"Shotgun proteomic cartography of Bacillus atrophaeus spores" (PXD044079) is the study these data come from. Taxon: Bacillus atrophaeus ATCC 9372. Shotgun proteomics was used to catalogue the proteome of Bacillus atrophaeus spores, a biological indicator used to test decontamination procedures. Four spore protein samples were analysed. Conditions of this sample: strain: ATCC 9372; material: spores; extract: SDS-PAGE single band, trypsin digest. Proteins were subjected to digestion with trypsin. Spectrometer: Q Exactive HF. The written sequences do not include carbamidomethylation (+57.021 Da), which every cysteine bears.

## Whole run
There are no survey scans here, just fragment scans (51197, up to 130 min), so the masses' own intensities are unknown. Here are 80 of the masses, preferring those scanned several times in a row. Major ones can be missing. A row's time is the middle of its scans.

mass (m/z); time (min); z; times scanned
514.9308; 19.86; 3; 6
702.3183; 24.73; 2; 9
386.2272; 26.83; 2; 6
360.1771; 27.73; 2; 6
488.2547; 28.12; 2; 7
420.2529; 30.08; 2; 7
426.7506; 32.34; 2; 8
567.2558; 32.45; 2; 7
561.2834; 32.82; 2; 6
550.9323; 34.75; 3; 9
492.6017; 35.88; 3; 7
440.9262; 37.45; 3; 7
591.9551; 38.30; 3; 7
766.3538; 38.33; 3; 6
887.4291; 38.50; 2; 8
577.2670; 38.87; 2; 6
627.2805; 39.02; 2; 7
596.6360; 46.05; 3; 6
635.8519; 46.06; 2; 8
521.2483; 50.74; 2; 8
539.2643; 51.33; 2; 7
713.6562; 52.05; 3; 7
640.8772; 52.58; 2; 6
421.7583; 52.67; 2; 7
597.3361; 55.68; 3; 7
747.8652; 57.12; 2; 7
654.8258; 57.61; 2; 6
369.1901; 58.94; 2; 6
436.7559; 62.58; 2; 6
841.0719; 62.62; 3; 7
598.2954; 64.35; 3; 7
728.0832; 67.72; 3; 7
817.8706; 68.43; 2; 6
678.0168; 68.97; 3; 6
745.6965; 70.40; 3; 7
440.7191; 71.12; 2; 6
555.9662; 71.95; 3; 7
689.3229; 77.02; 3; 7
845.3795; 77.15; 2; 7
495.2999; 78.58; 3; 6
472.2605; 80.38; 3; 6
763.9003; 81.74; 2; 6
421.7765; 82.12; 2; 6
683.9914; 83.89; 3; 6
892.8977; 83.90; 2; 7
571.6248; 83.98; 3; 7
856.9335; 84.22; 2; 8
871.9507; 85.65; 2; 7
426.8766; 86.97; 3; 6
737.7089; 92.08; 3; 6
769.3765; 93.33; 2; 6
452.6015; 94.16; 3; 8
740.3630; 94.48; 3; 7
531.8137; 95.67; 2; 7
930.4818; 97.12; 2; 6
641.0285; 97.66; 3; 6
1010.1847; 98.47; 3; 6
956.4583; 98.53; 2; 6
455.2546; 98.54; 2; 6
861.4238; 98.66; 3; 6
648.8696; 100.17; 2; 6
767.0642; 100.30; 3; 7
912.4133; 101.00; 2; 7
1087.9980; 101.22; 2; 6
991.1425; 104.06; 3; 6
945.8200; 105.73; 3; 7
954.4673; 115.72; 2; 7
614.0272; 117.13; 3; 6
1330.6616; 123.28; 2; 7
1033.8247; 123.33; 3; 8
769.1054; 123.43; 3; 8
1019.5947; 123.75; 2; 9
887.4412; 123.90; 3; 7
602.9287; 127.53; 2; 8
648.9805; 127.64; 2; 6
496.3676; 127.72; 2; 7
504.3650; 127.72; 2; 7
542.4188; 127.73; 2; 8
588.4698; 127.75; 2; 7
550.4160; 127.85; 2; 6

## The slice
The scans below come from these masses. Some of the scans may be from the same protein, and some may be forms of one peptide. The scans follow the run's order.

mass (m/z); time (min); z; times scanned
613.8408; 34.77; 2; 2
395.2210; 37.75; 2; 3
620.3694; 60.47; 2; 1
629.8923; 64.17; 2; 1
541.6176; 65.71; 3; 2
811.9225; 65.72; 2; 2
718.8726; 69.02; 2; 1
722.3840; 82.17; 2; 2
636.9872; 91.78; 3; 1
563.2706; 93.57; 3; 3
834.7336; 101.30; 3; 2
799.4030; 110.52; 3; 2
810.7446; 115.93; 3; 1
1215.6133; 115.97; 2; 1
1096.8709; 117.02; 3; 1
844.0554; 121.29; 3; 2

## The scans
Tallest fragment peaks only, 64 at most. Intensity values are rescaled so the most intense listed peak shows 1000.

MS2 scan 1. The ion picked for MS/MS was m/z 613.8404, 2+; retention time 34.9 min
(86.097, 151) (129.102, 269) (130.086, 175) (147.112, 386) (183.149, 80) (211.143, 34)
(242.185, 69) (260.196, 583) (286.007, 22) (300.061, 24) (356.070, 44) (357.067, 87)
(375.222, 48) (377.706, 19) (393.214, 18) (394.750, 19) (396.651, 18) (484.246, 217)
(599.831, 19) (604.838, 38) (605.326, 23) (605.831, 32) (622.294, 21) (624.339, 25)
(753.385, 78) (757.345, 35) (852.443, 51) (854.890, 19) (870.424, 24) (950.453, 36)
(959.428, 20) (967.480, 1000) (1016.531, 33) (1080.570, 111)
Identified fragments: 147.112 [y1] | 260.196 [y2] | 375.222 [y3] | 1016.531 [y8] | 211.143 [b2] | 624.339 [b5] | 753.385 [b6] | 852.443 [b7] | 967.480 [b8] | 484.246 [b8++] | 1080.570 [b9] | 129.102 [y1-H2O] | 130.086 [y1-NH3] | 242.185 [y2-H2O] | 950.453 [b8-NH3] | 183.149 [a2] | 604.838 [parent-H2O++] | 605.326 [parent-NH3++] | 86.097 [Imm-L/I] | 605.831 [parent-NH3++ iso1]
Proposed peptides:
* PIQREEVDIK (0.99)

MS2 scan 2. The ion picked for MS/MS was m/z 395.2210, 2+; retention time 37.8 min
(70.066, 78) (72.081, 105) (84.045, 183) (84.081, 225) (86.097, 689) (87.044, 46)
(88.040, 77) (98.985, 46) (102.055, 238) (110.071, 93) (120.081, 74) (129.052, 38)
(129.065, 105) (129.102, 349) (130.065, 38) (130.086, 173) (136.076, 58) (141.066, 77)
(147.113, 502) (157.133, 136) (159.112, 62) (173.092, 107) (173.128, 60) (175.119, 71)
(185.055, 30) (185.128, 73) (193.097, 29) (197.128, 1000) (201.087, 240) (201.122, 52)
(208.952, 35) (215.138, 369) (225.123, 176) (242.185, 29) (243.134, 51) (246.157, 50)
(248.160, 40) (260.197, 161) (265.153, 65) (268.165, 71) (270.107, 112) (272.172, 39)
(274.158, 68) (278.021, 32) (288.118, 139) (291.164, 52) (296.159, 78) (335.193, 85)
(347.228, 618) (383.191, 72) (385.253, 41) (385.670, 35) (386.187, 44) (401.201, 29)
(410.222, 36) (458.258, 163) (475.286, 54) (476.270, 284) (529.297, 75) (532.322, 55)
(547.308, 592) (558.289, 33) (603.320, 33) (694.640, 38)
Identified fragments: 147.113 [y1] | 260.197 [y2] | 347.228 [y3] | 476.270 [y4] | 547.308 [y5] | 274.158 [y5++] | 243.134 [b2] | 129.102 [y1-H2O] | 130.086 [y1-NH3] | 242.185 [y2-H2O] | 458.258 [y4-H2O] | 529.297 [y5-H2O] | 265.153 [y5-H2O++] | 225.123 [b2-H2O] | 296.159 [b3-H2O] | 102.055 [a1] | 215.138 [a2] | 157.133 [internal-LA-CO] | 173.092 [internal-AE-CO] | 173.128 [internal-SL-CO] | 185.128 [internal-LA] | 201.087 [internal-AE] | 201.122 [internal-SL] | 270.107 [internal-AES-H2O] | 288.118 [internal-AES] | 401.201 [internal-LAES] | 84.045 [Imm-E-H2O] | 84.081 [Imm-K-NH3] | 86.097 [Imm-L/I]
Proposed peptides:
* ELAESLK (0.99)

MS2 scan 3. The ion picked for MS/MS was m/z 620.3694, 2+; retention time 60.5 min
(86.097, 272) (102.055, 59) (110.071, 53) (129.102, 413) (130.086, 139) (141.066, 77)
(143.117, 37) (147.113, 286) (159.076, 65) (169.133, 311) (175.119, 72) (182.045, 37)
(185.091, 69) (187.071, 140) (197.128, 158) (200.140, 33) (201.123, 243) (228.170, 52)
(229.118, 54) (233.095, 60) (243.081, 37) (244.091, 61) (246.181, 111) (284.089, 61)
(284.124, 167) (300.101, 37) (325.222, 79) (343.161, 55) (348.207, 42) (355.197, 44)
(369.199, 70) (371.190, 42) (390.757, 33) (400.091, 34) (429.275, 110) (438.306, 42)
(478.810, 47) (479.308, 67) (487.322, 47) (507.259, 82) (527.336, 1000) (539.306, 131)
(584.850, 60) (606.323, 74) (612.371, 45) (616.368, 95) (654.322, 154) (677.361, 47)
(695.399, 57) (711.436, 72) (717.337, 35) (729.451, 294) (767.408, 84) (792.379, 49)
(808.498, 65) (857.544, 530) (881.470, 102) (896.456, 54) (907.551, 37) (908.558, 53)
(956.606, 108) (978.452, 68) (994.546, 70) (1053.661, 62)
Identified fragments: 147.113 [y1] | 246.181 [y2] | 487.322 [y4] | 616.368 [y5] | 729.451 [y6] | 857.544 [y7] | 429.275 [y7++] | 956.606 [y8] | 478.810 [y8++] | 1053.661 [y9] | 527.336 [y9++] | 584.850 [y10++] | 187.071 [b2] | 284.124 [b3] | 881.470 [b8] | 994.546 [b9] | 129.102 [y1-H2O] | 130.086 [y1-NH3] | 228.170 [y2-H2O] | 711.436 [y6-H2O] | 159.076 [a2] | 169.133 [internal-PV-CO] | 197.128 [internal-PV] | 325.222 [internal-PVK] | 371.190 [internal-IEQ] | 438.306 [internal-PVKI] | 86.097 [Imm-L/I] | 102.055 [Imm-E]
Proposed peptides:
* ADPVKIEQIVK (0.99)
Probable co-eluting peptide: DLNEIDGIGHR (2+, m/z 619.81): 175.119 [y1] | 229.118 [b2] | 343.161 [b3] | 369.199 [y3] | 539.306 [y5] | 896.456 [y8]

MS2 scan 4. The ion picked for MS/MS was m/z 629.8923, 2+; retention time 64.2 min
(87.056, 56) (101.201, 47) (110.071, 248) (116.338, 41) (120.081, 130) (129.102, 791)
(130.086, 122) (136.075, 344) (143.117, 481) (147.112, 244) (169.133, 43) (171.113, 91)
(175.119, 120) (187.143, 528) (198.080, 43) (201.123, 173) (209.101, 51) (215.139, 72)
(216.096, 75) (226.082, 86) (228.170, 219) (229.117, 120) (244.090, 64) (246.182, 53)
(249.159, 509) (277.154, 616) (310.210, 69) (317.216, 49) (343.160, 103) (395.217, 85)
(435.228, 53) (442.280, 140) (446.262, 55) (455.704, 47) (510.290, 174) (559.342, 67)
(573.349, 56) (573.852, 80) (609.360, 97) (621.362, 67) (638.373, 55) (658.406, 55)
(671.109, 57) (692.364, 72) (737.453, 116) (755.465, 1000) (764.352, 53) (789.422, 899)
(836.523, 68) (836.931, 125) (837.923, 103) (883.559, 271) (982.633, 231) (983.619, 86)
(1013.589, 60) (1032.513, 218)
Identified fragments: 147.112 [y1] | 246.182 [y2] | 317.216 [y3] | 446.262 [y4] | 559.342 [y5] | 658.406 [y6] | 755.465 [y7] | 883.559 [y8] | 442.280 [y8++] | 982.633 [y9] | 573.349 [y10++] | 277.154 [b2] | 1013.589 [b9] | 129.102 [y1-H2O] | 130.086 [y1-NH3] | 228.170 [y2-H2O] | 737.453 [y7-H2O] | 249.159 [a2] | 310.210 [internal-PVL] | 510.290 [internal-PVLEA] | 609.360 [internal-PVLEAV] | 136.075 [Imm-Y] | 573.852 [y10++ iso1]
Proposed peptides:
* IYVKPVLEAVK (0.99)

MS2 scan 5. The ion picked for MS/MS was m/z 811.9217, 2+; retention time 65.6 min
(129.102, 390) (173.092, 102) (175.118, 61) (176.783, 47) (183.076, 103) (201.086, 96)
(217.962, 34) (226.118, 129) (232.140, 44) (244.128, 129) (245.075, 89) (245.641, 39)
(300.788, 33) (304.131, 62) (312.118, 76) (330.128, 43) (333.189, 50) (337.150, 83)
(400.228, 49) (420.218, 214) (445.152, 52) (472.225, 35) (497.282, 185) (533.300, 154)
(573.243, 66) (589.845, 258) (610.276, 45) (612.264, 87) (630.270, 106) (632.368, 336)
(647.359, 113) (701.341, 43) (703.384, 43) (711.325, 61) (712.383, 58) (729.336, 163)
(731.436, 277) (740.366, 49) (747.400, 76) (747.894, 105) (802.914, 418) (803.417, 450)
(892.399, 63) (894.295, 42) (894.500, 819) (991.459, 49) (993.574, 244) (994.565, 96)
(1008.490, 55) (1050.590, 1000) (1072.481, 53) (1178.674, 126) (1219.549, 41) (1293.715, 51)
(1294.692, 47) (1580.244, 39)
Identified fragments: 175.118 [y1] | 232.140 [y2] | 333.189 [y3] | 420.218 [y4] | 533.300 [y5] | 632.368 [y6] | 731.436 [y7] | 894.500 [y8] | 993.574 [y9] | 497.282 [y9++] | 1050.590 [y10] | 1178.674 [y11] | 589.845 [y11++] | 1293.715 [y12] | 647.359 [y12++] | 747.400 [y14++] | 201.086 [b2] | 330.128 [b3] | 445.152 [b4] | 573.243 [b5] | 630.270 [b6] | 729.336 [b7] | 892.399 [b8] | 991.459 [b9] | 183.076 [b2-H2O] | 312.118 [b3-H2O] | 612.264 [b6-H2O] | 711.325 [b7-H2O] | 173.092 [a2] | 701.341 [a7] | 802.914 [parent-H2O++] | 244.128 [internal-DK] | 245.075 [internal-ED] | 803.417 [parent-H2O++ iso1]
Proposed peptides:
* EAEDKGVYVVISTGR (0.99)
Probable co-eluting peptide: TAMVFGQM[+15.9949]NEPPGAR (2+, m/z 811.37): 304.131 [b3] | 400.228 [y4] | 740.366 [y7] | 1072.481 [y10] | 1219.549 [y11]

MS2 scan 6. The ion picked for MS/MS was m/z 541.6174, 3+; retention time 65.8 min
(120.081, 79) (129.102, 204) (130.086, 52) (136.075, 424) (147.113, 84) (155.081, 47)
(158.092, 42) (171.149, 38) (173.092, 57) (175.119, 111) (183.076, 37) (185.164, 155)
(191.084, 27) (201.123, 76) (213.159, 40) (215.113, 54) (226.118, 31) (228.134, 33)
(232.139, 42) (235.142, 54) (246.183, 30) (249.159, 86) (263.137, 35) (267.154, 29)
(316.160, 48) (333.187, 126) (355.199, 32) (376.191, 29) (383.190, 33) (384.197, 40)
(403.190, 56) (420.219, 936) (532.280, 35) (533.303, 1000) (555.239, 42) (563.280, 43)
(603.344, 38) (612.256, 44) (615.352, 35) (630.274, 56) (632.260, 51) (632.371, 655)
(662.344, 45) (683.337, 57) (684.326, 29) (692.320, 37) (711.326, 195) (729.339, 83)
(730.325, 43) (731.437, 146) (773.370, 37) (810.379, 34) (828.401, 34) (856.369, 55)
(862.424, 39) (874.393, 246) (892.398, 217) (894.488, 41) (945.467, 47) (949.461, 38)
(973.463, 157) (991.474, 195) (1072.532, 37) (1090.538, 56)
Same neutral mass as scan 5, in a different charge state and at about the same time. Shared peaks include that scan's y1, y2, y3, y4, y5, y6, y7 and y8.
Identified fragments: 175.119 [y1] | 232.139 [y2] | 333.187 [y3] | 420.219 [y4] | 533.303 [y5] | 267.154 [y5++] | 632.371 [y6] | 731.437 [y7] | 894.488 [y8] | 630.274 [b6] | 729.339 [b7] | 892.398 [b8] | 991.474 [b9] | 1090.538 [b10] | 158.092 [y1-NH3] | 215.113 [y2-NH3] | 316.160 [y3-NH3] | 403.190 [y4-NH3] | 615.352 [y6-NH3] | 183.076 [b2-H2O] | 555.239 [b5-H2O] | 612.256 [b6-H2O] | 711.326 [b7-H2O] | 874.393 [b8-H2O] | 973.463 [b9-H2O] | 1072.532 [b10-H2O] | 173.092 [a2] | 185.164 [internal-VI-CO] | 201.123 [internal-IS] | 213.159 [internal-VI] | 235.142 [internal-VY-CO] | 263.137 [internal-VY] | 136.075 [Imm-Y]
Proposed peptides:
* EAEDKGVYVVISTGR (0.99)

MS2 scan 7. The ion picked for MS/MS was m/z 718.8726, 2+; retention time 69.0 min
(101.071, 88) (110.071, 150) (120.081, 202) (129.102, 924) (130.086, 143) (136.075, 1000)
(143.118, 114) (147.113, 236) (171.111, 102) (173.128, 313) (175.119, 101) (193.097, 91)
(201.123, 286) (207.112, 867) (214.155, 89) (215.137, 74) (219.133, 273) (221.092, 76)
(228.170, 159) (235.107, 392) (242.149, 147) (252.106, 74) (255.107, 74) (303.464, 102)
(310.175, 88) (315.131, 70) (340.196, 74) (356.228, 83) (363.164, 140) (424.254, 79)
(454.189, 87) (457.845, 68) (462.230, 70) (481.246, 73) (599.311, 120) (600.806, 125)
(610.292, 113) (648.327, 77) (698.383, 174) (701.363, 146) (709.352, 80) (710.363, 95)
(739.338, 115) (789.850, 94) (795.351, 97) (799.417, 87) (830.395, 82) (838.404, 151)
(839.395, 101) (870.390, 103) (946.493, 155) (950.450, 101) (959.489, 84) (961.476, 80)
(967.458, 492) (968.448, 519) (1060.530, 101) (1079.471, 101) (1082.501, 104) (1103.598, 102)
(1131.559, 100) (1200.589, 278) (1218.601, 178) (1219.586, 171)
Identified fragments: 219.133 [y2] | 228.170 [b2] | 356.228 [b3] | 599.311 [b6] | 698.383 [b7] | 799.417 [b8] | 946.493 [b9] | 1060.530 [b11] | 1131.559 [b12] | 1218.601 [b13] | 201.123 [y2-H2O] | 1200.589 [b13-H2O] | 600.806 [b13-H2O++] | 710.363 [parent-NH3++] | 363.164 [internal-TFGG] | 101.071 [Imm-Q] | 120.081 [Imm-F]
Proposed peptides:
* VKQGEGVTFGGASLS (0.99)

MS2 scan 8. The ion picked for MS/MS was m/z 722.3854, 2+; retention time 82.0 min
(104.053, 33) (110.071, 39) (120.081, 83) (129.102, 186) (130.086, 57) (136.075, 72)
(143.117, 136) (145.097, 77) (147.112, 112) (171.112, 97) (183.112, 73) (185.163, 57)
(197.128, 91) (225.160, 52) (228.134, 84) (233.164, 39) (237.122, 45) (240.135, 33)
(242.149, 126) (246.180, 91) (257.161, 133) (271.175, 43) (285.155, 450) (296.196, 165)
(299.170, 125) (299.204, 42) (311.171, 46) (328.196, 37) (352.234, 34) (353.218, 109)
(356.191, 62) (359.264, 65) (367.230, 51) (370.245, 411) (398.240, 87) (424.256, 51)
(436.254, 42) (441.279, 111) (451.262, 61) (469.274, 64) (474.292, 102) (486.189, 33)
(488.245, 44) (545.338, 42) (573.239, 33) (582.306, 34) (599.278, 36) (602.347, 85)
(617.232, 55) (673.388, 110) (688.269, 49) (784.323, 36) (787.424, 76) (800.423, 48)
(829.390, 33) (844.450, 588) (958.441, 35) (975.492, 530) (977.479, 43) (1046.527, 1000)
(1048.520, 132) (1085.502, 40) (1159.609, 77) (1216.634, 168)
Identified fragments: 147.112 [y1] | 246.180 [y2] | 359.264 [y3] | 474.292 [y4] | 602.347 [y5] | 673.388 [y6] | 787.424 [y7] | 844.450 [y8] | 975.492 [y9] | 488.245 [y9++] | 1046.527 [y10] | 1159.609 [y11] | 1216.634 [y12] | 228.134 [b3] | 285.155 [b4] | 398.240 [b5] | 469.274 [b6] | 1085.502 [b12] | 129.102 [y1-H2O] | 130.086 [y1-NH3] | 451.262 [b6-H2O] | 582.306 [b7-H2O] | 257.161 [a4] | 370.245 [a5] | 441.279 [a6] | 143.117 [internal-GI-CO] | 171.112 [internal-GI] | 242.149 [internal-GIA] | 104.053 [Imm-M]
Proposed peptides:
* AGVGIAMGNAQDIVK (0.99)

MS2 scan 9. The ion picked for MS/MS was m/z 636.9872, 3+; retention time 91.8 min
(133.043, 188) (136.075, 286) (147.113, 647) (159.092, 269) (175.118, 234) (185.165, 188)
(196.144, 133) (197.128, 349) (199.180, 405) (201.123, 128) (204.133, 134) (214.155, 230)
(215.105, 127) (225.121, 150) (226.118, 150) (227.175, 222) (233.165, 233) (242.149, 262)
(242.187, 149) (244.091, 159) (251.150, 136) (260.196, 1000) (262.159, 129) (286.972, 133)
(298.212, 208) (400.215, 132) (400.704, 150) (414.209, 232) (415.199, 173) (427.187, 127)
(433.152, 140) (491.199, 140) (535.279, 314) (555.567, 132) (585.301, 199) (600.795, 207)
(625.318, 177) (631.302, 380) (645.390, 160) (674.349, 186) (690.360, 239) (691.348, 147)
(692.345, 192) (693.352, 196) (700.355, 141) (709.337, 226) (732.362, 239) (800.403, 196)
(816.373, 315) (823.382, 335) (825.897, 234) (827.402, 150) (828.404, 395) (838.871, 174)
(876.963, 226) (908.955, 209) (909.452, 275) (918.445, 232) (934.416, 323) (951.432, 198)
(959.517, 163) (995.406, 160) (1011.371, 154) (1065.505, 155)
Identified fragments: 147.113 [y1] | 260.196 [y2] | 692.345 [y5] | 823.382 [y6] | 951.432 [y7] | 709.337 [y11++] | 242.149 [b2] | 242.187 [y2-H2O] | 934.416 [y7-NH3] | 825.897 [y13-NH3++] | 225.121 [b2-NH3] | 690.360 [b6-H2O] | 691.348 [b6-NH3] | 828.404 [b7-NH3] | 414.209 [b7-H2O++] | 535.279 [b9-NH3++] | 600.795 [b10-NH3++] | 816.373 [b13-H2O++] | 214.155 [a2] | 631.302 [parent-NH3+++] | 199.180 [internal-LL-CO] | 227.175 [internal-LL] | 251.150 [internal-LH] | 415.199 [internal-WDL] | 433.152 [internal-MWD] | 491.199 [internal-HTDH] | 159.092 [Imm-W]
Proposed peptides:
* QLLHTDHIQMMWDLK (0.99)

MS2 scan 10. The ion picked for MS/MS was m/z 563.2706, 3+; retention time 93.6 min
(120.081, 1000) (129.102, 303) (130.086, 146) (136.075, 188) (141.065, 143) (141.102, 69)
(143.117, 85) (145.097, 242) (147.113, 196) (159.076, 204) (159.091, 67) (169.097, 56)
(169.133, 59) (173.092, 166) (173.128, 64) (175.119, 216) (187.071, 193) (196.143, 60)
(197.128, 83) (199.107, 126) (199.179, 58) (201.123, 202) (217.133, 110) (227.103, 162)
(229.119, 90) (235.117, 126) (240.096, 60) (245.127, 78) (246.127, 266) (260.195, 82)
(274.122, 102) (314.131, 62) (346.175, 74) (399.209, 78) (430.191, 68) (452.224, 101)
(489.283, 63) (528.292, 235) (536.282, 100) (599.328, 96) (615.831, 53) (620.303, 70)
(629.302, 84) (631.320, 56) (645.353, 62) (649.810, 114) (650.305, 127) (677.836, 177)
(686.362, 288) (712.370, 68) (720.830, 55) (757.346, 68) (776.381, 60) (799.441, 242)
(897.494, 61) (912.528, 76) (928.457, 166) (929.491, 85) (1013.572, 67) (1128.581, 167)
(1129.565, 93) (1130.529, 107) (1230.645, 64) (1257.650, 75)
Identified fragments: 147.113 [y1] | 260.195 [y2] | 712.370 [y5] | 928.457 [y7] | 1128.581 [y9] | 629.302 [y10++] | 677.836 [y11++] | 452.224 [y11+++] | 187.071 [b2] | 129.102 [y1-H2O] | 130.086 [y1-NH3] | 620.303 [y10-H2O++] | 159.076 [a2] | 120.081 [Imm-F] | 159.091 [Imm-W]
Proposed peptides:
* GEFPESITDHEWLK (0.99)
Probable co-eluting peptide: TAEQPFTILSAPHFK (3+, m/z 562.97): 173.092 [b2] | 430.191 [b4] | 528.292 [y4] | 599.328 [y5] | 686.362 [y6] | 799.441 [y7] | 912.528 [y8] | 1013.572 [y9]

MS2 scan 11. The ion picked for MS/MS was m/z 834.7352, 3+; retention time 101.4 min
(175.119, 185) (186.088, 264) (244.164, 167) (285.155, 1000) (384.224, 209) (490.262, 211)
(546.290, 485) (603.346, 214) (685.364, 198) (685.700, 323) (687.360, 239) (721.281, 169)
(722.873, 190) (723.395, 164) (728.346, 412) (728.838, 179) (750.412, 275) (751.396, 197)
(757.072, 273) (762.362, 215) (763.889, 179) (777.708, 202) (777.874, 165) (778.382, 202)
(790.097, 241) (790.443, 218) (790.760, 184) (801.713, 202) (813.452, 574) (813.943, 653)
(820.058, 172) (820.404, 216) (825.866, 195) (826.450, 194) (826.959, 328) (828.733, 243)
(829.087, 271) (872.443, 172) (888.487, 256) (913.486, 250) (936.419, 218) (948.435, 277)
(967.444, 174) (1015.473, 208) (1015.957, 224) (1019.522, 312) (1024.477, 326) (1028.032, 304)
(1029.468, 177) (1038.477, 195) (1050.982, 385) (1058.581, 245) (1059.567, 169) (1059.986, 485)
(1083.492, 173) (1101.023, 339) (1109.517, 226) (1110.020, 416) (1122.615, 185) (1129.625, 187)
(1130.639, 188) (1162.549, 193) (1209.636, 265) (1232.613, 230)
Identified fragments: no assignments
Proposed peptides: unassigned

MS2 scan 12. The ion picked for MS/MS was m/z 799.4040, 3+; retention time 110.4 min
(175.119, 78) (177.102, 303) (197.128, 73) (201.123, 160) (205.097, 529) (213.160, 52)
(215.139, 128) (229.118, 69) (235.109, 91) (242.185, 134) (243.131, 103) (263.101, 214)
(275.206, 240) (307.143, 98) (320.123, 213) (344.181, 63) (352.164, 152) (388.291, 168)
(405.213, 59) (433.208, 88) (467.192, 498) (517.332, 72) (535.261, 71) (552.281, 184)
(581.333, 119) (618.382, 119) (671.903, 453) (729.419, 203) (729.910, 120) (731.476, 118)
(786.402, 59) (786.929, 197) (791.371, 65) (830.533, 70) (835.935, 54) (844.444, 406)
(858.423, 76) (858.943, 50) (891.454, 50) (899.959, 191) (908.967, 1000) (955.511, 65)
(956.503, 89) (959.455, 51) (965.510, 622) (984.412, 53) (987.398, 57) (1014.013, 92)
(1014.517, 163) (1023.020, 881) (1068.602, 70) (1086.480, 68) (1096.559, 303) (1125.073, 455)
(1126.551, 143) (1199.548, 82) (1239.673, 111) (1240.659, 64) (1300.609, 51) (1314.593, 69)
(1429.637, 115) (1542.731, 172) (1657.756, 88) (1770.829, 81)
Identified fragments: 275.206 [y2] | 388.291 [y3] | 517.332 [y4] | 618.382 [y5] | 830.533 [y7] | 671.903 [y11++] | 729.419 [y12++] | 786.929 [y13++] | 844.444 [y14++] | 908.967 [y15++] | 965.510 [y16++] | 1023.020 [y17++] | 1096.559 [y18++] | 1125.073 [y19++] | 205.097 [b2] | 352.164 [b3] | 467.192 [b4] | 835.935 [y14-NH3++] | 899.959 [y15-H2O++] | 956.503 [y16-H2O++] | 1014.013 [y17-H2O++] | 1014.517 [y17-NH3++] | 177.102 [a2] | 197.128 [internal-LT-H2O] | 201.123 [internal-DI-CO] | 213.160 [internal-VL] | 215.139 [internal-LT] | 229.118 [internal-DI] | 235.109 [internal-FD-CO] | 242.185 [internal-LK] | 243.131 [internal-IE] | 263.101 [internal-FD] | 320.123 [internal-GFD] | 344.181 [internal-LTE] | 433.208 [internal-GFDI]
Proposed peptides:
* FGFDIEDDDIRNEVLTELKK (0.99)

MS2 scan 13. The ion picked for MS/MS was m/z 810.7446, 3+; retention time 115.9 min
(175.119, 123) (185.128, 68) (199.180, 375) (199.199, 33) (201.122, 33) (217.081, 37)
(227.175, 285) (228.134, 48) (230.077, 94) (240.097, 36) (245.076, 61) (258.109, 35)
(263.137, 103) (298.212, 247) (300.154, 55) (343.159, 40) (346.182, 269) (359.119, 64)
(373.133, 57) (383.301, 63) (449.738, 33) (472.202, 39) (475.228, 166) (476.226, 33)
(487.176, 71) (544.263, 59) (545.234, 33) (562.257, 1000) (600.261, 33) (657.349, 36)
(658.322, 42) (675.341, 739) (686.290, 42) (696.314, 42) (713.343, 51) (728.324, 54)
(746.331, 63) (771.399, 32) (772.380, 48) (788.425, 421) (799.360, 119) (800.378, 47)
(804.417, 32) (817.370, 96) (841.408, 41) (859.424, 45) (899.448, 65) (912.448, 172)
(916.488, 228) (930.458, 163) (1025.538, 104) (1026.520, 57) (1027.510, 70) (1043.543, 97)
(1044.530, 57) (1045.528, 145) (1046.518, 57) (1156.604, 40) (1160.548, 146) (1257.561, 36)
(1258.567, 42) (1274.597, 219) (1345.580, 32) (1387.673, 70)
Identified fragments: 175.119 [y1] | 346.182 [y3] | 475.228 [y4] | 562.257 [y5] | 675.341 [y6] | 788.425 [y7] | 916.488 [y8] | 1045.528 [y9] | 1160.548 [y10] | 1274.597 [y11] | 1387.673 [y12] | 227.175 [b2] | 298.212 [b3] | 930.458 [b9] | 1043.543 [b10] | 545.234 [y5-NH3] | 771.399 [y7-NH3] | 899.448 [y8-NH3] | 449.738 [y8-H2O++] | 1027.510 [y9-H2O] | 1257.561 [y11-NH3] | 912.448 [b9-H2O] | 1025.538 [b10-H2O] | 199.180 [a2] | 185.128 [internal-IA] | 201.122 [internal-IS] | 217.081 [internal-SE] | 228.134 [internal-LN] | 230.077 [internal-ND] | 240.097 [internal-EQ-H2O] | 245.076 [internal-DE] | 258.109 [internal-EQ] | 300.154 [internal-AID] | 343.159 [internal-LND] | 359.119 [internal-NDE] | 373.133 [internal-DEQ] | 472.202 [internal-LNDE] | 487.176 [internal-NDEQ] | 1258.567 [y11-NH3 iso1]
Proposed peptides:
* LIAIDMDGTLLNDEQLISEGNR (0.99)

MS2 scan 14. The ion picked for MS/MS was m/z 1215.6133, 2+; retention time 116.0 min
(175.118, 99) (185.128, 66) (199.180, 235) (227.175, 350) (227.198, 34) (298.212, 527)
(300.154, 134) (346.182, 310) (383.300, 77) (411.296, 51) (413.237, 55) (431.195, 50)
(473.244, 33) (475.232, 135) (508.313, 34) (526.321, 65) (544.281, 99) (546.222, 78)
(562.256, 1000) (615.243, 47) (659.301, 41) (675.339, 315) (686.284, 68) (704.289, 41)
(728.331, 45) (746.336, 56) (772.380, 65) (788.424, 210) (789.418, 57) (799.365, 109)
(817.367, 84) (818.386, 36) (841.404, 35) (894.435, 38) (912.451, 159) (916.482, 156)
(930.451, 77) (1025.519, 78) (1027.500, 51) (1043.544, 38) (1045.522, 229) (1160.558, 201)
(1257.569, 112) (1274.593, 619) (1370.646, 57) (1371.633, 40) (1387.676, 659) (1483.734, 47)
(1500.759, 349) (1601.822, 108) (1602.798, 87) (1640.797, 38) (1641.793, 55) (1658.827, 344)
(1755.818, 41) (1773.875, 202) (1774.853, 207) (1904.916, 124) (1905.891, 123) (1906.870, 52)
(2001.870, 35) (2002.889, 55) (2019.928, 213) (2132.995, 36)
The same neutral mass as scan 13, in a different charge state and at about the same time. The peaks in common include scan 13's y5, y6, y7, y8, y9, y10, y11 and y12.
Identified fragments: 175.118 [y1] | 346.182 [y3] | 562.256 [y5] | 675.339 [y6] | 788.424 [y7] | 916.482 [y8] | 1045.522 [y9] | 1160.558 [y10] | 1274.593 [y11] | 1387.676 [y12] | 1500.759 [y13] | 1601.822 [y14] | 1658.827 [y15] | 1773.875 [y16] | 1904.916 [y17] | 2019.928 [y18] | 2132.995 [y19] | 227.175 [b2] | 298.212 [b3] | 411.296 [b4] | 526.321 [b5] | 772.380 [b7] | 930.451 [b9] | 1043.544 [b10] | 1257.569 [y11-NH3] | 1370.646 [y12-NH3] | 1483.734 [y13-NH3] | 1641.793 [y15-NH3] | 2002.889 [y18-NH3] | 508.313 [b5-H2O] | 912.451 [b9-H2O] | 1025.519 [b10-H2O] | 199.180 [a2] | 383.300 [a4] | 185.128 [internal-IA] | 300.154 [internal-AID] | 413.237 [internal-IAID] | 431.195 [internal-AIDM]
Proposed peptides:
* LIAIDMDGTLLNDEQLISEGNR (0.99)

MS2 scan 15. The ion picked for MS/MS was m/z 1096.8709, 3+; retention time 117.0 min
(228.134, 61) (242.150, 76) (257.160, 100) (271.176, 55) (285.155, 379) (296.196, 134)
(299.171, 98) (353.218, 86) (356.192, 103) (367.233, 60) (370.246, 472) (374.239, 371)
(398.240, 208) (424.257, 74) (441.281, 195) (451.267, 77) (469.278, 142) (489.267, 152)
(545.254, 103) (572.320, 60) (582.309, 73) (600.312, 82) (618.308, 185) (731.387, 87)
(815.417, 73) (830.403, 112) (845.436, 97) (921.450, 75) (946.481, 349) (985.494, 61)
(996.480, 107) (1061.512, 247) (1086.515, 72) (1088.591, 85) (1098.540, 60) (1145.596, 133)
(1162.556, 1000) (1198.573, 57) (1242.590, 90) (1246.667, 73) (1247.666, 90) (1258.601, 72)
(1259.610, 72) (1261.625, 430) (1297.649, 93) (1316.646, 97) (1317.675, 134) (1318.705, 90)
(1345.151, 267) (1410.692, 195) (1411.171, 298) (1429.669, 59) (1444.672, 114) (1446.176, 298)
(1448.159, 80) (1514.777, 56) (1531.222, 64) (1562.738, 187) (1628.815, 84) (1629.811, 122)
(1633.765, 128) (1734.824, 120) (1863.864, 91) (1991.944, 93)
Compared with scan 8, the neutral mass is about 1844.83 Da heavier. Recurring here: that scan's b3, b4, b5 and b6. Shifted by that mass, divided by the ion's charge: scan 8's y1 to 1991.944 (y18 here), y9++ to 1410.692 (y26++ here).
Identified fragments: 374.239 [y4] | 489.267 [y5] | 618.308 [y6] | 731.387 [y7] | 845.436 [y8] | 946.481 [y9] | 1061.512 [y10] | 1162.556 [y11] | 1261.625 [y12] | 1562.738 [y14] | 1633.765 [y15] | 1734.824 [y16] | 1863.864 [y17] | 1991.944 [y18] | 996.480 [y18++] | 1259.610 [y23++] | 1316.646 [y24++] | 1345.151 [y25++] | 1410.692 [y26++] | 1446.176 [y27++] | 1531.222 [y29++] | 228.134 [b3] | 285.155 [b4] | 398.240 [b5] | 469.278 [b6] | 600.312 [b7] | 1198.573 [b13] | 1297.649 [b14] | 921.450 [b19++] | 1429.669 [y13-H2O] | 451.267 [b6-H2O] | 582.309 [b7-H2O] | 257.160 [a4] | 370.246 [a5] | 441.281 [a6] | 572.320 [a7] | 242.150 [internal-GIA]
Proposed peptides:
* AGVGIAMGNAQDIVKETADWVTDTNIEDGVAK (0.99)

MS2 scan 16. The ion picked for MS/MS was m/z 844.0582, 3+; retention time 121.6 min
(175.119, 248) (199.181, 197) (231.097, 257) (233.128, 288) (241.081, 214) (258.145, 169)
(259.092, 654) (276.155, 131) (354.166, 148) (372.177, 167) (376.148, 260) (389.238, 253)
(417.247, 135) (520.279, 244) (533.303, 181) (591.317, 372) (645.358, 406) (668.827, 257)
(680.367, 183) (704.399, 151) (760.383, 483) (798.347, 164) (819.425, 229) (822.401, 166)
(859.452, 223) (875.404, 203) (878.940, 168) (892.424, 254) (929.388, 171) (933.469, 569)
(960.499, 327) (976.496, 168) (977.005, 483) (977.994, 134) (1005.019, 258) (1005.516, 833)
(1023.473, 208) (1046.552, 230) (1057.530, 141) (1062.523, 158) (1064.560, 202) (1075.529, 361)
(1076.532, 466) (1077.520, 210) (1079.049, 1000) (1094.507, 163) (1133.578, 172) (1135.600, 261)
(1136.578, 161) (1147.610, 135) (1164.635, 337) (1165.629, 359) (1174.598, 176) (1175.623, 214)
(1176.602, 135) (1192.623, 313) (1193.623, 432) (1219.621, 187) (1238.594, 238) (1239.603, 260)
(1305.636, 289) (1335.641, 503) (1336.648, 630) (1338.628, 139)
Identified fragments: 276.155 [y2] | 389.238 [y3] | 520.279 [y4] | 591.317 [y5] | 704.399 [y6] | 819.425 [y7] | 933.469 [y8] | 1046.552 [y9] | 1133.578 [y10] | 1305.636 [y12] | 892.424 [b8] | 1023.473 [b9] | 1094.507 [b10] | 258.145 [y2-H2O] | 875.404 [b8-NH3]
Proposed peptides:
* LGFTMENVMAMGDSLNDIAMIEK (0.99)

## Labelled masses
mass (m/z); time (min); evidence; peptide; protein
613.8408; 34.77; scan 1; PIQREEVDIK; Phosphoglycolate phosphatase (A0ABM5M4H1)
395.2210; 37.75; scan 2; ELAESLK; Phosphoglycolate phosphatase (A0ABM5M4H1)
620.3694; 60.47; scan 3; ADPVKIEQIVK; purM
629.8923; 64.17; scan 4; IYVKPVLEAVK; purM
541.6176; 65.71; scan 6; EAEDKGVYVVISTGR; Phosphoglycolate phosphatase (A0ABM5M4H1)
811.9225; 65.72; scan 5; EAEDKGVYVVISTGR; Phosphoglycolate phosphatase (A0ABM5M4H1)
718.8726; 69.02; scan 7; VKQGEGVTFGGASLS; purM
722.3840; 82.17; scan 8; AGVGIAMGNAQDIVK; Phosphoglycolate phosphatase (A0ABM5M4H1)
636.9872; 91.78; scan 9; QLLHTDHIQMMWDLK; Phosphoglycolate phosphatase (A0ABM5M4H1)
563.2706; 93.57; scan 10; GEFPESITDHEWLK; Phosphoglycolate phosphatase (A0ABM5M4H1)
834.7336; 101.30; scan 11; not assigned; -
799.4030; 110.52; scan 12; FGFDIEDDDIRNEVLTELKK; Phosphoglycolate phosphatase (A0ABM5M4H1)
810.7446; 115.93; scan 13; LIAIDMDGTLLNDEQLISEGNR; Phosphoglycolate phosphatase (A0ABM5M4H1)
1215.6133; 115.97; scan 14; LIAIDMDGTLLNDEQLISEGNR; Phosphoglycolate phosphatase (A0ABM5M4H1)
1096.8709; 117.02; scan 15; AGVGIAMGNAQDIVKETADWVTDTNIEDGVAK; Phosphoglycolate phosphatase (A0ABM5M4H1)
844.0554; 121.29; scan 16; LGFTMENVMAMGDSLNDIAMIEK; Phosphoglycolate phosphatase (A0ABM5M4H1)

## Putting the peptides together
- Scans 1, 2, 5, 6, 8, 9, 10, 12, 13, 14, 15 and 16: 10 peptides of Phosphoglycolate phosphatase (BATR1942_20735, A0ABM5M4H1). These scans cover residues 2-33, 38-52, 59-65, 89-103, 121-154 and 188-242 of its 249 residues.
- Scans 3, 4 and 7: 3 peptides of Phosphoribosylformylglycinamidine cyclo-ligase (purM, A0ABN3Z5W4). These scans cover residues 111-121, 227-237 and 332-346 of its 346 residues.